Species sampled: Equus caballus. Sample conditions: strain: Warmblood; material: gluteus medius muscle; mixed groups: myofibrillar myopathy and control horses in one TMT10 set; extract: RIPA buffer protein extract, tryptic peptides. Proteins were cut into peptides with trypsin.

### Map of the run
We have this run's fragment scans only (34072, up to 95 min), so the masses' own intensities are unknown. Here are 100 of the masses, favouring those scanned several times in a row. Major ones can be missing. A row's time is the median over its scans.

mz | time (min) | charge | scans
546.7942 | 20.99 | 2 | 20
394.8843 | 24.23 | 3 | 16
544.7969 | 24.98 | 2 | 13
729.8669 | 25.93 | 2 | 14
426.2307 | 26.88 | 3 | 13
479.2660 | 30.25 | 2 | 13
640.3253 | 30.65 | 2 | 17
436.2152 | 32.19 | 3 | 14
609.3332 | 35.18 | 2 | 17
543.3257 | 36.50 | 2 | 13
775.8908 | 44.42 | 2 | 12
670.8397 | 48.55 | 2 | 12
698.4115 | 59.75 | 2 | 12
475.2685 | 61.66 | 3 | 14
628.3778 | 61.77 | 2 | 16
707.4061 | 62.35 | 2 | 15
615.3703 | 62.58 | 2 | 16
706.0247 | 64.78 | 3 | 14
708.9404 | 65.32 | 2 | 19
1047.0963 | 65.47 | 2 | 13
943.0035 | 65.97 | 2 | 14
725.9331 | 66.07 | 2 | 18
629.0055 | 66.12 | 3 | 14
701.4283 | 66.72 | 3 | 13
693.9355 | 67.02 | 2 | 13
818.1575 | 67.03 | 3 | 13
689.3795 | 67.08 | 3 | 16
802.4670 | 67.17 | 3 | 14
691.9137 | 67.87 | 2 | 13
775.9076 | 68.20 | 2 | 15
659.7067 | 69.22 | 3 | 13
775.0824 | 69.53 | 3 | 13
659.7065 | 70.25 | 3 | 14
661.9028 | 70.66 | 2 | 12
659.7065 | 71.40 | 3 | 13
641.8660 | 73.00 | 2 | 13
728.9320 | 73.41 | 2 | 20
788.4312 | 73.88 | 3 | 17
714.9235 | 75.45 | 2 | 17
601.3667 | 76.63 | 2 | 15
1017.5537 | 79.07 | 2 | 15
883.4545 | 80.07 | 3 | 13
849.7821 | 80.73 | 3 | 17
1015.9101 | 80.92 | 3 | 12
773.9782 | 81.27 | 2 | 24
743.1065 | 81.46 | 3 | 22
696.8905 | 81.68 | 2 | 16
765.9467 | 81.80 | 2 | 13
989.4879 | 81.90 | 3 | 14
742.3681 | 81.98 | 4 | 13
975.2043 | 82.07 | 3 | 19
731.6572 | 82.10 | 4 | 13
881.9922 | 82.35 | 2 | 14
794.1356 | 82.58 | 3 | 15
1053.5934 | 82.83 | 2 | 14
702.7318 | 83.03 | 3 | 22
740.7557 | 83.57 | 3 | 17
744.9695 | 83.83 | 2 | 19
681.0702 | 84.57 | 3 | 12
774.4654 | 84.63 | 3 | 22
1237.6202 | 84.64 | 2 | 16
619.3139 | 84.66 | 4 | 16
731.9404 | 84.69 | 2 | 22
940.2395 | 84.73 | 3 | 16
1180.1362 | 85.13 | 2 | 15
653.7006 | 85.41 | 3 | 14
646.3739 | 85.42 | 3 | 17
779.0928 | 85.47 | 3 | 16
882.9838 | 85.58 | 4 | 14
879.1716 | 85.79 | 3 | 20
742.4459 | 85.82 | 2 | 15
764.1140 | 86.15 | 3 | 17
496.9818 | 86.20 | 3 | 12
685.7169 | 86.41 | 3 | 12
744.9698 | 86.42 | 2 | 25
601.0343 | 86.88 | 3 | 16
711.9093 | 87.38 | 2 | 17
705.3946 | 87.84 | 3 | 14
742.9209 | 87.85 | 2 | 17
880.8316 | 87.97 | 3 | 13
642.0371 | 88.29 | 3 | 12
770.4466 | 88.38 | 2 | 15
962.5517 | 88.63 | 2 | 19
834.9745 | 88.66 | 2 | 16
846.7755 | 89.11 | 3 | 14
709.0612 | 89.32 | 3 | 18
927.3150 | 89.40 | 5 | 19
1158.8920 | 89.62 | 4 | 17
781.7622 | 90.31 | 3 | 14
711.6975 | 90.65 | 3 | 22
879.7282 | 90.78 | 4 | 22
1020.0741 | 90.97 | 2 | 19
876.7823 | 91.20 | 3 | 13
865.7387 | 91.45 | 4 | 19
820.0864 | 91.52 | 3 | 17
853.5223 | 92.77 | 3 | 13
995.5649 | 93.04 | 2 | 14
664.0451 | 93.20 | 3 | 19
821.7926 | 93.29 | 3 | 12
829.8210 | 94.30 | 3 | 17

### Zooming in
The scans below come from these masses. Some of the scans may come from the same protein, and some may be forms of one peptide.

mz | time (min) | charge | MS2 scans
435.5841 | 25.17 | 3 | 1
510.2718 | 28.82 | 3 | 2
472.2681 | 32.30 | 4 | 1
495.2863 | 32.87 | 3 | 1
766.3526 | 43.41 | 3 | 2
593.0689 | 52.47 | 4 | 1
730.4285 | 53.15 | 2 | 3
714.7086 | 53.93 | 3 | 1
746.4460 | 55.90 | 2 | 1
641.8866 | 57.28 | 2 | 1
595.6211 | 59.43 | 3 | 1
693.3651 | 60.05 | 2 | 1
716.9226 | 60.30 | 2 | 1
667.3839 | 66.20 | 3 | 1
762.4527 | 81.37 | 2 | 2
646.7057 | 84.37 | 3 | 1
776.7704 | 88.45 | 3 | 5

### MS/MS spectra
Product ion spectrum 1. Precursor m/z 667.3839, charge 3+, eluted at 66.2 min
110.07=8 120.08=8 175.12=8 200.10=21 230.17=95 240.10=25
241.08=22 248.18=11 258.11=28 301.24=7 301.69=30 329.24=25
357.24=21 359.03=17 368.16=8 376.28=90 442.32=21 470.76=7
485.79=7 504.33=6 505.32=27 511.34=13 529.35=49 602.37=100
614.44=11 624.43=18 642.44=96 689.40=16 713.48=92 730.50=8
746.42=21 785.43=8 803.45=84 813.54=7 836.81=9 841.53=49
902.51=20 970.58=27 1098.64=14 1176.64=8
Leading candidate: [TMT6plex]-VLSLAQEQVGGSPEK[TMT6plex]
Conf.: 99%
Protein: C4a anaphylatoxin (LOC100059239, A0A9L0R7H5)
Identified fragments: 602.37 y(3) | 642.44 b(4) | 230.17 whole tag | 713.48 b(5) | 376.28 y(1) | 803.45 y(6) | 529.35 b(3) | 841.53 b(6) | 301.69 y(3)(2+) | 258.11 internal-QE | 505.32 y(2) | 970.58 b(7) | 240.10 internal-QE-H2O | 329.24 b(1) | 442.32 b(2) | 746.42 y(5) | 200.10 internal-AQ | 902.51 y(7) | 624.43 b(4)-H2O | 689.40 y(4) | 1098.64 b(8) | 511.34 b(3)-H2O | 614.44 a(4) | 785.43 y(6)-H2O | 301.24 a(1) | 813.54 a(6)

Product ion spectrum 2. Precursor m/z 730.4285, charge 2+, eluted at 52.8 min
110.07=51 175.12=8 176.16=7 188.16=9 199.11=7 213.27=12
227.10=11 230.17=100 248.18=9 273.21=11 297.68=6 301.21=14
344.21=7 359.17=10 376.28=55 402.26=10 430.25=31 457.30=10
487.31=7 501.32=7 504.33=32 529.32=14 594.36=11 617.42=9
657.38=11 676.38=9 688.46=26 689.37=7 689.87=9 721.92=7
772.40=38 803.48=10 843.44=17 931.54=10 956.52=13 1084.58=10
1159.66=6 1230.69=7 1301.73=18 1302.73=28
Leading candidate: [TMT6plex]-AEVQDALQK[TMT6plex]
Conf.: 99%
Protein: C4a anaphylatoxin (LOC100059239, A0A9L0R7H5)
Identified fragments: 230.17 whole tag | 376.28 y(1) | 772.40 b(5) | 504.33 y(2) | 430.25 b(2) | 688.46 y(4) | 843.44 b(6) | 301.21 b(1) | 529.32 b(3) | 956.52 b(7) | 657.38 b(4) | 273.21 a(1) | 1084.58 b(8) | 803.48 y(5) | 931.54 y(6) | 402.26 a(2) | 617.42 y(3) | 487.31 y(2)-NH3 | 501.32 a(3) | 721.92 p-NH3(2+) | 1159.66 y(8)

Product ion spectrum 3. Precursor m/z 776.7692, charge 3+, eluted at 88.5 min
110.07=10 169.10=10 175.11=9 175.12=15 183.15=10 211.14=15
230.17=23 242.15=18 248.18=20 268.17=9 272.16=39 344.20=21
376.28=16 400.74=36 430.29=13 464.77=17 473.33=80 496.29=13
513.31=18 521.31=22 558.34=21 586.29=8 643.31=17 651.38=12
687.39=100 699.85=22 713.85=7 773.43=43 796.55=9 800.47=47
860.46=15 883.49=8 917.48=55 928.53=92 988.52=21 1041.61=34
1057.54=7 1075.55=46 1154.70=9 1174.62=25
Leading candidate: [TMT6plex]-TVQELQLLVSAGSPYPAVAR
Conf.: 99%
Protein: C4a anaphylatoxin (LOC100059239, A0A9L0R7H5)
Identified fragments: 687.39 b(4) | 928.53 b(6) | 917.48 y(9) | 800.47 b(5) | 1075.55 y(11) | 773.43 y(7) | 1041.61 b(7) | 1174.62 y(12) | 230.17 whole tag | 558.34 b(3) | 988.52 y(10) | 513.31 y(5) | 242.15 internal-LQ | 860.46 y(8) | 175.12 y(1) | 496.29 y(5)-NH3 | 430.29 b(2) | 169.10 internal-PA | 268.17 internal-PAV | 1154.70 b(8) | 1057.54 y(11)-H2O

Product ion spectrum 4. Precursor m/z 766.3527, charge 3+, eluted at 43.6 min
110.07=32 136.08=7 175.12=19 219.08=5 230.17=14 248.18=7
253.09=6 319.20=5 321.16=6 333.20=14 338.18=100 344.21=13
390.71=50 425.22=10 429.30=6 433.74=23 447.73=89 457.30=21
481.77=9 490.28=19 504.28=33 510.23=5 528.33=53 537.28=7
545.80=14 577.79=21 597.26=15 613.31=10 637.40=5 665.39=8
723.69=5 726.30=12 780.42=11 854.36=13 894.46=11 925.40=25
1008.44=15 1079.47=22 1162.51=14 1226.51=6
Leading candidate: [TMT6plex]-NIAHDNLM[Oxidation]AM[Oxidation]AQESGDYR
Conf.: 99%
Protein: C4a anaphylatoxin (LOC100059239, A0A9L0R7H5)
Identified fragments: 338.18 y(2) | 447.73 b(6)(2+) | 528.33 b(3) | 390.71 b(5)(2+) | 504.28 b(7)(2+) | 110.07 immonium H | 925.40 y(8) | 1079.47 y(10)-CH4SO | 577.79 b(8)(2+) | 457.30 b(2) | 175.12 y(1) | 1008.44 y(9)-CH4SO | 597.26 y(5) | 333.20 b(4)(2+) | 230.17 whole tag | 344.21 b(1) | 854.36 y(7) | 726.30 y(6) | 780.42 b(5) | 894.46 b(6) | 613.31 b(9)(2+) | 665.39 b(4) | 136.08 immonium Y | 1226.51 y(11)-CH4SO | 253.09 internal-HD | 321.16 y(2)-NH3 | 429.30 a(2) | 637.40 a(4) | 219.08 internal-M[Oxidation]A | 510.23 y(4)

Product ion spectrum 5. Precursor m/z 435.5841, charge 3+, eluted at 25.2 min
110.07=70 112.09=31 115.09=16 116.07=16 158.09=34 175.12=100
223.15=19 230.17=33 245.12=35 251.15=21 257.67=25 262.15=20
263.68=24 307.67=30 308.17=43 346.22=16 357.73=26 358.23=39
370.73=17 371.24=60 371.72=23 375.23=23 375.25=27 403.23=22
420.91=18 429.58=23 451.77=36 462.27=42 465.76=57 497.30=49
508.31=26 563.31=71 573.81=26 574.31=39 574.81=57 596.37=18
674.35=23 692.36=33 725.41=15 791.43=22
Leading candidate: [TMT6plex]-QRVETSISR
Conf.: 99%
Protein: C4a anaphylatoxin (LOC100059239, A0A9L0R7H5)
Identified fragments: 175.12 y(1) | 563.31 y(5) | 465.76 b(6)(2+) | 497.30 b(2)-NH3 | 462.27 y(4) | 358.23 b(1) | 245.12 y(2)-NH3 | 158.09 y(1)-NH3 | 692.36 y(6) | 230.17 whole tag | 112.09 immonium R-NH3 | 257.67 b(2)(2+) | 375.23 y(3) | 429.58 p-H2O(3+) | 674.35 y(6)-H2O | 371.72 b(4)(2+) | 791.43 y(7) | 262.15 y(2) | 596.37 b(3)-NH3 | 725.41 b(4)-NH3

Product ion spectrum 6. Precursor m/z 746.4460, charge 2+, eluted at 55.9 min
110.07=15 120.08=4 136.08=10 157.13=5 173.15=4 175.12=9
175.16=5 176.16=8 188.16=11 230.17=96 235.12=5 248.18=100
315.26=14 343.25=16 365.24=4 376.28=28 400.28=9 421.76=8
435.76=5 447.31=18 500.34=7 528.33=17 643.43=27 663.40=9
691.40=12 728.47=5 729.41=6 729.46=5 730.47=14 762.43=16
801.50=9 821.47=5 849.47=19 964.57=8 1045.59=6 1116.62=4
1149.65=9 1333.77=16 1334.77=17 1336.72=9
Leading candidate: [TMT6plex]-LGQYASPVAK[TMT6plex]
Conf.: 99%
Protein: C4a anaphylatoxin (LOC100059239, A0A9L0R7H5)
Identified fragments: 230.17 whole tag | 376.28 y(1) | 643.43 y(4) | 849.47 b(6) | 447.31 y(2) | 528.33 b(3) | 343.25 b(1) | 762.43 b(5) | 315.26 a(1) | 730.47 y(5) | 691.40 b(4) | 136.08 immonium Y | 801.50 y(6) | 400.28 b(2) | 1149.65 y(9) | 663.40 a(4) | 964.57 y(7) | 500.34 a(3) | 1045.59 b(8) | 821.47 a(6) | 1116.62 b(9)

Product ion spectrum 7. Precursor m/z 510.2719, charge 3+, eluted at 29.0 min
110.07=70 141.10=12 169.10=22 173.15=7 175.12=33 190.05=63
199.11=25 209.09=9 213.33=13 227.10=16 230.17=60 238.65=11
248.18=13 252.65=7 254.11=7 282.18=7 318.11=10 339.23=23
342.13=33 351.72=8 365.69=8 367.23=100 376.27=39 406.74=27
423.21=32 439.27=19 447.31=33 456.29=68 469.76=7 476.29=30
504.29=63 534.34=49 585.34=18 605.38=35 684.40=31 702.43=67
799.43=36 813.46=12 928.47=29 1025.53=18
Leading candidate: [TMT6plex]-HHPEDVEPALR
Conf.: 99%
Protein: Aldo-keto reductase family 1 member A1 (AKR1A1, K9K2L1)
Identified fragments: 367.23 b(1) | 110.07 immonium H | 456.29 y(4) | 504.29 b(2) | 230.17 whole tag | 799.43 y(7) | 175.12 y(1) | 342.13 internal-PED | 423.21 b(5)(2+) | 684.40 y(6) | 476.29 a(2) | 928.47 y(8) | 199.11 internal-PE-CO | 339.23 a(1) | 169.10 internal-PA | 439.27 y(4)-NH3 | 585.34 y(5) | 1025.53 y(9) | 227.10 internal-PE | 141.10 internal-PA-CO | 209.09 internal-PE-H2O | 365.69 b(4)(2+) | 282.18 internal-PAL | 252.65 b(2)(2+)

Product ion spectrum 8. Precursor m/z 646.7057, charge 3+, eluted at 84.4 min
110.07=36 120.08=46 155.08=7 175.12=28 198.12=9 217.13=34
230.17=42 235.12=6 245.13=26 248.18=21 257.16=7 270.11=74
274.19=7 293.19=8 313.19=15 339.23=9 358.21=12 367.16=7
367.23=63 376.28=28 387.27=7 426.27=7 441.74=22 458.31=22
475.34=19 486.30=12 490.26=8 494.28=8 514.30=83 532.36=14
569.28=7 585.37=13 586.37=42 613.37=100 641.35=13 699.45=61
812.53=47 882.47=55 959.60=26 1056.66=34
Leading candidate: [TMT6plex]-HFVPGDPFLLQALVR
Conf.: 99%
Protein: C4a anaphylatoxin (LOC100059239, A0A9L0R7H5)
Identified fragments: 613.37 b(3) | 514.30 b(2) | 270.11 internal-PGD | 367.23 b(1) | 699.45 y(6) | 882.47 b(6) | 812.53 y(7) | 120.08 immonium F | 586.37 y(5) | 230.17 whole tag | 110.07 immonium H | 1056.66 y(9) | 217.13 internal-PF-CO | 175.12 y(1) | 959.60 y(8) | 245.13 internal-PF | 441.74 b(6)(2+) | 458.31 y(4) | 313.19 internal-LQA | 585.37 a(3) | 358.21 internal-PFL | 486.30 a(2) | 339.23 a(1) | 490.26 b(7)(2+) | 387.27 y(3) | 257.16 y(2)-NH3 | 367.16 internal-PGDP | 274.19 y(2) | 426.27 internal-LLQA | 155.08 internal-PG

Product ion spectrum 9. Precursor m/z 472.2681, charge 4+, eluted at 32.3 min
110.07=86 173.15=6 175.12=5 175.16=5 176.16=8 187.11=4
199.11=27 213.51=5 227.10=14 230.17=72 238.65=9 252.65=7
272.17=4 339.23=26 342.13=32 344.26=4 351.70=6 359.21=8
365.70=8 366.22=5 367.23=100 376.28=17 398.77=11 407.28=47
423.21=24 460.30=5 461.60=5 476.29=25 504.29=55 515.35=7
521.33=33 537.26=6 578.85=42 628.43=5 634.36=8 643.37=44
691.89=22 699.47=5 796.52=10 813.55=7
Compared with scan 7, the neutral mass is about 357.25 Da heavier. Recurring here: scan 7's b(1), b(2), b(2)(2+), b(4)(2+) and b(5)(2+). Moved by the same mass: that scan's y(4) to 813.55 (y(5) here).
Leading candidate: [TMT6plex]-HHPEDVEPALRK[TMT6plex]
Conf.: 99%
Protein: Aldo-keto reductase family 1 member A1 (AKR1A1, K9K2L1)
Identified fragments: 367.23 b(1) | 110.07 immonium H | 230.17 whole tag | 504.29 b(2) | 407.28 y(5)(2+) | 643.37 y(9)(2+) | 578.85 y(8)(2+) | 521.33 y(7)(2+) | 342.13 internal-PED | 199.11 internal-PE-CO | 339.23 a(1) | 476.29 a(2) | 423.21 b(5)(2+) | 691.89 y(10)(2+) | 376.28 y(1) | 227.10 internal-PE | 398.77 y(5)-NH3(2+) | 796.52 y(5)-NH3 | 365.70 b(4)(2+) | 634.36 y(9)-H2O(2+) | 813.55 y(5) | 252.65 b(2)(2+) | 515.35 y(2)-NH3 | 537.26 b(7)(2+) | 699.47 y(4)-NH3 | 461.60 y(10)(3+) | 628.43 y(3)-NH3

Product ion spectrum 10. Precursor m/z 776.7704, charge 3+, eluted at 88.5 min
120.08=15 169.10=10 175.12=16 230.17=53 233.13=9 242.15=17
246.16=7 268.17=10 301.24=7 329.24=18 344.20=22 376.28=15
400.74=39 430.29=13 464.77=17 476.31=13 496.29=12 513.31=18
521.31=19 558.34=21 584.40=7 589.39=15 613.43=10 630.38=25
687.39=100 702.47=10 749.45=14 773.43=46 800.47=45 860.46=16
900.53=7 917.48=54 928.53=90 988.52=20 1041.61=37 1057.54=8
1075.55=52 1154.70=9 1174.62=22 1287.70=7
The same precursor as scan 3 and at about the same time. Shared peaks include scan 3's y(1), y(5), y(7), y(8), y(9), y(10), y(11) and y(12).
Leading candidate: [TMT6plex]-TVQELQLLVSAGSPYPAVAR
Conf.: 98%
Protein: C4a anaphylatoxin (LOC100059239, A0A9L0R7H5)
Identified fragments: 687.39 b(4) | 928.53 b(6) | 917.48 y(9) | 230.17 whole tag | 1075.55 y(11) | 773.43 y(7) | 800.47 b(5) | 1041.61 b(7) | 1174.62 y(12) | 558.34 b(3) | 988.52 y(10) | 513.31 y(5) | 242.15 internal-LQ | 860.46 y(8) | 175.12 y(1) | 430.29 b(2) | 496.29 y(5)-NH3 | 268.17 internal-PAV | 169.10 internal-PA | 1154.70 b(8) | 1057.54 y(11)-H2O | 1287.70 y(13) | 246.16 y(2) | 900.53 a(6)

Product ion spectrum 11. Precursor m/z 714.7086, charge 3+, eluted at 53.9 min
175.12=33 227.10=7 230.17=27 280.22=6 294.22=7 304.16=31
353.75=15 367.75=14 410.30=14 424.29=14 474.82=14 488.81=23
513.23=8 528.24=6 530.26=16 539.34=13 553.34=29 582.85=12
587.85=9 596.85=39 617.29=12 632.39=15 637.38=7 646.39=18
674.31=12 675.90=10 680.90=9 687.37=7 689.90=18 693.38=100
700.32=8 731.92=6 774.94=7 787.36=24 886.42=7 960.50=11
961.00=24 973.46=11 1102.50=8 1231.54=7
Leading candidate: [TMT6plex]-K[TMT6plex]FLEESVSM[Oxidation]SPEER
Conf.: 99%
Protein: Ubiquitin carboxyl-terminal hydrolase (A0A9L0S5E2)
Identified fragments: 693.38 p-CH4SO(3+) | 596.85 b(6)(2+) | 175.12 y(1) | 304.16 y(2) | 553.34 b(5)(2+) | 230.17 whole tag | 787.36 y(7)-CH4SO | 488.81 b(4)(2+) | 646.39 b(7)(2+) | 689.90 b(8)(2+) | 530.26 y(4) | 367.75 b(2)(2+) | 424.29 b(3)(2+) | 617.29 y(5) | 973.46 y(9)-CH4SO | 587.85 b(6)-H2O(2+) | 680.90 b(8)-H2O(2+) | 513.23 y(4)-NH3 | 700.32 y(6)-CH4SO | 1102.50 y(10)-CH4SO | 637.38 b(7)-H2O(2+) | 227.10 internal-PE | 294.22 b(1)(2+) | 1231.54 y(11)-CH4SO | 886.42 y(8)-CH4SO

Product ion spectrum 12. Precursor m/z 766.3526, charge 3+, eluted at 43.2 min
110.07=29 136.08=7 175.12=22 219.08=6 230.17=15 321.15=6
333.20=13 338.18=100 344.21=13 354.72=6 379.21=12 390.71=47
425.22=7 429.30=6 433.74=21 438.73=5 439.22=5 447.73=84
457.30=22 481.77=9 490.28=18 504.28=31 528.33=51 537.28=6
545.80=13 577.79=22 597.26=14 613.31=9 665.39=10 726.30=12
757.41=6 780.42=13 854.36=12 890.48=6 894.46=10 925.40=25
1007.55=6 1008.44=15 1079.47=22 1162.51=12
Same precursor as scan 4 and at about the same time. The peaks in common include scan 4's b(8)(2+), b(9)(2+), y(1), y(2), y(5), y(6), y(7) and y(8).
Leading candidate: [TMT6plex]-NIAHDNLM[Oxidation]AM[Oxidation]AQESGDYR
Conf.: 99%
Protein: C4a anaphylatoxin (LOC100059239, A0A9L0R7H5)
Identified fragments: 338.18 y(2) | 447.73 b(6)(2+) | 528.33 b(3) | 390.71 b(5)(2+) | 504.28 b(7)(2+) | 110.07 immonium H | 925.40 y(8) | 1079.47 y(10)-CH4SO | 175.12 y(1) | 457.30 b(2) | 577.79 b(8)(2+) | 230.17 whole tag | 1008.44 y(9)-CH4SO | 597.26 y(5) | 780.42 b(5) | 333.20 b(4)(2+) | 344.21 b(1) | 726.30 y(6) | 854.36 y(7) | 665.39 b(4) | 894.46 b(6) | 613.31 b(9)(2+) | 136.08 immonium Y | 1007.55 b(7) | 429.30 a(2) | 321.15 y(2)-NH3 | 219.08 internal-M[Oxidation]A | 439.22 b(6)-NH3(2+) | 438.73 b(6)-H2O(2+)

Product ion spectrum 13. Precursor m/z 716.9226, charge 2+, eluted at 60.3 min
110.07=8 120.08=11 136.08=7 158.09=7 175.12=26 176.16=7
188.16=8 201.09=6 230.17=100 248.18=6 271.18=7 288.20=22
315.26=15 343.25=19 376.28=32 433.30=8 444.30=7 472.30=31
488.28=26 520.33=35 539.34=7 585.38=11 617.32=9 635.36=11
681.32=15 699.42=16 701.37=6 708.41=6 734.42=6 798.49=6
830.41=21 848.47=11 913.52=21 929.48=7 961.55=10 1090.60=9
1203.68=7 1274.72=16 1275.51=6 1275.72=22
Leading candidate: [TMT6plex]-LELNVDSGK[TMT6plex]
Conf.: 99%
Protein: C4a anaphylatoxin (LOC100059239, A0A9L0R7H5)
Identified fragments: 230.17 whole tag | 520.33 y(3) | 376.28 y(1) | 472.30 b(2) | 913.52 b(6) | 343.25 b(1) | 699.42 b(4) | 315.26 a(1) | 635.36 y(4) | 848.47 y(6) | 585.38 b(3) | 961.55 y(7) | 1090.60 y(8) | 433.30 y(2) | 444.30 a(2) | 798.49 b(5) | 734.42 y(5) | 708.41 p-NH3(2+)

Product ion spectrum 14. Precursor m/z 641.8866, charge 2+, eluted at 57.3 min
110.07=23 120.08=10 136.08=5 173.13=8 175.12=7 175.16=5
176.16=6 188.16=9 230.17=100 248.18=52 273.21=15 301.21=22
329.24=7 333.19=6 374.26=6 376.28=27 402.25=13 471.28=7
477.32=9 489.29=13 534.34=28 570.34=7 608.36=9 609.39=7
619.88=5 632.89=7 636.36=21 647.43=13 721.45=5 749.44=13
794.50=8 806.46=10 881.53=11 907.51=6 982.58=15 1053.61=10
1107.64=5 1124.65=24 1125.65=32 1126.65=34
Leading candidate: [TMT6plex]-ATSFLGTK[TMT6plex]
Conf.: 99%
Protein: C4a anaphylatoxin (LOC100059239, A0A9L0R7H5)
Identified fragments: 230.17 whole tag | 534.34 y(3) | 376.28 y(1) | 301.21 b(1) | 636.36 b(4) | 273.21 a(1) | 982.58 y(7) | 489.29 b(3) | 749.44 b(5) | 402.25 b(2) | 647.43 y(4) | 881.53 y(6) | 120.08 immonium F | 806.46 b(6) | 608.36 a(4) | 477.32 y(2) | 794.50 y(5) | 632.89 p-H2O(2+) | 471.28 b(3)-H2O | 907.51 b(7) | 374.26 a(2) | 721.45 a(5)

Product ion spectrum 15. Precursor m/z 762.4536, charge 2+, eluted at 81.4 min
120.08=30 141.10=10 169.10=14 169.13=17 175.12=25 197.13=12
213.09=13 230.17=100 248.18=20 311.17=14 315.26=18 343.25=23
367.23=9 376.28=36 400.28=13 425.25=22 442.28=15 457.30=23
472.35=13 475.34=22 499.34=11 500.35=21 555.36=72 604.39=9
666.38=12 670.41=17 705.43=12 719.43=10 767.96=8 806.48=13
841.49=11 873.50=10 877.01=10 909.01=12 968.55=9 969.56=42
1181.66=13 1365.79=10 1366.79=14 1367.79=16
Leading candidate: [TMT6plex]-LNVNIADLPGLR
Conf.: 99%
Protein: C4a anaphylatoxin (LOC100059239, A0A9L0R7H5)
Identified fragments: 230.17 whole tag | 555.36 y(5) | 969.56 b(7) | 175.12 y(1) | 343.25 b(1) | 457.30 b(2) | 425.25 y(4)-NH3 | 315.26 a(1) | 670.41 b(4) | 442.28 y(4) | 1181.66 y(11) | 968.55 y(9)

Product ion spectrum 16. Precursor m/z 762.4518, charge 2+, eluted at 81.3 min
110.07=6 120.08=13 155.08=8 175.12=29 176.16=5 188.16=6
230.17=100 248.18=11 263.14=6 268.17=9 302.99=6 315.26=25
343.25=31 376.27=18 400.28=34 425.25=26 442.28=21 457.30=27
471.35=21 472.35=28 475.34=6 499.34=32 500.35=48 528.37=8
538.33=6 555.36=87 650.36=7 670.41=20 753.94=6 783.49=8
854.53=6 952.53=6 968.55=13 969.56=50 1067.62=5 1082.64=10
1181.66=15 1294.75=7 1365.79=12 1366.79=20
The same precursor as scan 15 and at about the same time. The peaks in common include scan 15's b(2), b(4), b(7), y(1), y(4), y(5), y(9) and y(11).
Leading candidate: [TMT6plex]-LNVNIADLPGLR
Conf.: 99%
Protein: C4a anaphylatoxin (LOC100059239, A0A9L0R7H5)
Identified fragments: 230.17 whole tag | 555.36 y(5) | 969.56 b(7) | 343.25 b(1) | 175.12 y(1) | 457.30 b(2) | 425.25 y(4)-NH3 | 315.26 a(1) | 442.28 y(4) | 670.41 b(4) | 1181.66 y(11) | 968.55 y(9) | 1082.64 b(8) | 268.17 internal-LPG | 783.49 b(5) | 528.37 a(3) | 155.08 internal-PG | 538.33 y(5)-NH3 | 753.94 p-NH3(2+) | 952.53 b(7)-NH3 | 854.53 b(6) | 1067.62 y(10)

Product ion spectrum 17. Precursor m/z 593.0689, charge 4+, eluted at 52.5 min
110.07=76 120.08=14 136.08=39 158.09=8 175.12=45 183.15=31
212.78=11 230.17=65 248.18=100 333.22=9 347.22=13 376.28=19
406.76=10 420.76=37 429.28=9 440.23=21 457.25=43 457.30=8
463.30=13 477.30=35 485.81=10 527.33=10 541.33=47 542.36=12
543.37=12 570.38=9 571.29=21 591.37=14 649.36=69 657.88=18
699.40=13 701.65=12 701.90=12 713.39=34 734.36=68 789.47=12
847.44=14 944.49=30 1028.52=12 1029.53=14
Leading candidate: [TMT6plex]-RGHLFLQTDQPIYNPGQR
Conf.: 99%
Protein: C4a anaphylatoxin (LOC100059239, A0A9L0R7H5)
Identified fragments: 110.07 immonium H | 649.36 b(9)(2+) | 734.36 y(6) | 230.17 whole tag | 541.33 b(7)(2+) | 175.12 y(1) | 457.25 y(4) | 136.08 immonium Y | 420.76 b(5)(2+) | 477.30 b(6)(2+) | 713.39 b(10)(2+) | 944.49 y(8) | 440.23 y(4)-NH3 | 571.29 y(5) | 847.44 y(7) | 120.08 immonium F | 347.22 b(4)(2+) | 158.09 y(1)-NH3

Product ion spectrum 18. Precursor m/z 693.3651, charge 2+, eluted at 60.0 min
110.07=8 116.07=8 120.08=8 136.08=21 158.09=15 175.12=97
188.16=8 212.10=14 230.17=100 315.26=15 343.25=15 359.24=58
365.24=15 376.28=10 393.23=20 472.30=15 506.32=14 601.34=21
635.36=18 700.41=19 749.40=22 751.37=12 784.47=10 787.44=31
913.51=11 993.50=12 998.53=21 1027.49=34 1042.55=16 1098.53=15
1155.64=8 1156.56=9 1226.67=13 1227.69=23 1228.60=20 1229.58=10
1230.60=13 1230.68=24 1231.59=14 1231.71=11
Leading candidate: [TMT6plex]-YLENYDAIR
Conf.: 99%
Protein: Ubiquitin carboxyl-terminal hydrolase (A0A9L0S5E2)
Identified fragments: 230.17 whole tag | 175.12 y(1) | 359.24 y(3) | 1027.49 b(6) | 749.40 b(4) | 136.08 immonium Y | 393.23 b(1) | 635.36 b(3) | 365.24 a(1) | 1098.53 b(7) | 158.09 y(1)-NH3 | 506.32 b(2) | 993.50 y(8) | 751.37 y(6)

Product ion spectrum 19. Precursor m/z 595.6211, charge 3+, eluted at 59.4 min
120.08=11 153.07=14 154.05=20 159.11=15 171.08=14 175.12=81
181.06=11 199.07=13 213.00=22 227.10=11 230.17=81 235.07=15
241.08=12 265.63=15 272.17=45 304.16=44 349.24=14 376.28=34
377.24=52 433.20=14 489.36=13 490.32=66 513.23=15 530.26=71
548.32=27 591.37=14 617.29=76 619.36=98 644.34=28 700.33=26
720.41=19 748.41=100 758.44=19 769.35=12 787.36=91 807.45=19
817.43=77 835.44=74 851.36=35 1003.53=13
Relative to scan 11, the neutral mass is about 357.26 Da lighter. Shared peaks include that scan's y(1), y(2), y(4) and y(5).
Leading candidate: [TMT6plex]-FLEESVSM[Oxidation]SPEER
Conf.: 99%
Protein: Ubiquitin carboxyl-terminal hydrolase (A0A9L0S5E2)
Identified fragments: 748.41 b(4) | 619.36 b(3) | 787.36 y(7)-CH4SO | 230.17 whole tag | 175.12 y(1) | 817.43 b(5)-H2O | 617.29 y(5) | 835.44 b(5) | 530.26 y(4) | 490.32 b(2) | 377.24 b(1) | 304.16 y(2) | 851.36 y(7) | 700.33 y(6)-CH4SO | 720.41 a(4) | 265.63 y(4)(2+) | 513.23 y(4)-NH3 | 235.07 internal-SM[Oxidation] | 591.37 a(3) | 349.24 a(1) | 433.20 y(3) | 1003.53 b(7)-H2O | 120.08 immonium F | 227.10 internal-PE

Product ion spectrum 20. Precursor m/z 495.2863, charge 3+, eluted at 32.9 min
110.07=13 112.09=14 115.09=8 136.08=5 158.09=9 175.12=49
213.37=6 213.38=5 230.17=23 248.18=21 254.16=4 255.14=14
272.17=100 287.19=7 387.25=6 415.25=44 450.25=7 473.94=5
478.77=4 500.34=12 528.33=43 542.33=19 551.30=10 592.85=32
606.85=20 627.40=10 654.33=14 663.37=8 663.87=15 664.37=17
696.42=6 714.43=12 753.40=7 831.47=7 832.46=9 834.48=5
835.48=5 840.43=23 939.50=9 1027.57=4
Leading candidate: [TMT6plex]-GQIVSVNREPR
Conf.: 99%
Protein: C4a anaphylatoxin (LOC100059239, A0A9L0R7H5)
Identified fragments: 272.17 y(2) | 175.12 y(1) | 415.25 b(2) | 528.33 b(3) | 230.17 whole tag | 840.43 y(7)-NH3 | 606.85 b(9)(2+) | 542.33 b(8)(2+) | 112.09 immonium R-NH3 | 654.33 y(5)-NH3 | 255.14 y(2)-NH3 | 500.34 a(3) | 714.43 b(5) | 627.40 b(4) | 939.50 y(8)-NH3 | 158.09 y(1)-NH3 | 753.40 y(6)-NH3 | 287.19 b(1) | 387.25 a(2) | 696.42 b(5)-H2O | 254.16 y(2)-H2O | 478.77 y(8)(2+)

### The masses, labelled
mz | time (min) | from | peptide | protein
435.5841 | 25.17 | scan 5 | [TMT6plex]-QRVETSISR | C4a anaphylatoxin (A0A9L0R7H5)
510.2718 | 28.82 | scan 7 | [TMT6plex]-HHPEDVEPALR | AKR1A1
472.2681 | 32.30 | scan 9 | [TMT6plex]-HHPEDVEPALRK[TMT6plex] | AKR1A1
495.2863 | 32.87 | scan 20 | [TMT6plex]-GQIVSVNREPR | C4a anaphylatoxin (A0A9L0R7H5)
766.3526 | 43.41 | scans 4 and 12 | [TMT6plex]-NIAHDNLM[Oxidation]AM[Oxidation]AQESGDYR | C4a anaphylatoxin (A0A9L0R7H5)
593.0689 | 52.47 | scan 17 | [TMT6plex]-RGHLFLQTDQPIYNPGQR | C4a anaphylatoxin (A0A9L0R7H5)
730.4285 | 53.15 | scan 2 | [TMT6plex]-AEVQDALQK[TMT6plex] | C4a anaphylatoxin (A0A9L0R7H5)
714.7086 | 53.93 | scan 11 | [TMT6plex]-K[TMT6plex]FLEESVSM[Oxidation]SPEER | Ubiquitin carboxyl-terminal hydrolase (A0A9L0S5E2)
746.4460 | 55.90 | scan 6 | [TMT6plex]-LGQYASPVAK[TMT6plex] | C4a anaphylatoxin (A0A9L0R7H5)
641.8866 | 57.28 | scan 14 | [TMT6plex]-ATSFLGTK[TMT6plex] | C4a anaphylatoxin (A0A9L0R7H5)
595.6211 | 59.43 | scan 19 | [TMT6plex]-FLEESVSM[Oxidation]SPEER | Ubiquitin carboxyl-terminal hydrolase (A0A9L0S5E2)
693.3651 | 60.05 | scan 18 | [TMT6plex]-YLENYDAIR | Ubiquitin carboxyl-terminal hydrolase (A0A9L0S5E2)
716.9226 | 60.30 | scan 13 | [TMT6plex]-LELNVDSGK[TMT6plex] | C4a anaphylatoxin (A0A9L0R7H5)
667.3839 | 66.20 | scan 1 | [TMT6plex]-VLSLAQEQVGGSPEK[TMT6plex] | C4a anaphylatoxin (A0A9L0R7H5)
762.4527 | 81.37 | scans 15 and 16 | [TMT6plex]-LNVNIADLPGLR | C4a anaphylatoxin (A0A9L0R7H5)
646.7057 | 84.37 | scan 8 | [TMT6plex]-HFVPGDPFLLQALVR | C4a anaphylatoxin (A0A9L0R7H5)
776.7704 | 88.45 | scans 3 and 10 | [TMT6plex]-TVQELQLLVSAGSPYPAVAR | C4a anaphylatoxin (A0A9L0R7H5)

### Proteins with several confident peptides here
- Scans 1, 2, 3, 4, 5, 6, 8, 10, 12, 13, 14, 15, 16, 17 and 20: 12 peptides of C4a anaphylatoxin (LOC100059239, A0A9L0R7H5). These scans cover residues 138-155, 317-337, 377-391, 439-458, 513-523, 571-579, 691-700, 1085-1099, 1166-1182 and 1211-1228 of its 1744 residues.
- Scans 7 and 9: 2 peptides of Aldo-keto reductase family 1 member A1 (AKR1A1, K9K2L1). These scans cover residues 85-96 of its 324 residues.
- Scans 11, 18 and 19: 3 peptides of Ubiquitin carboxyl-terminal hydrolase (A0A9L0S5E2). These scans cover residues 149-162 and 165-173 of its 322 residues.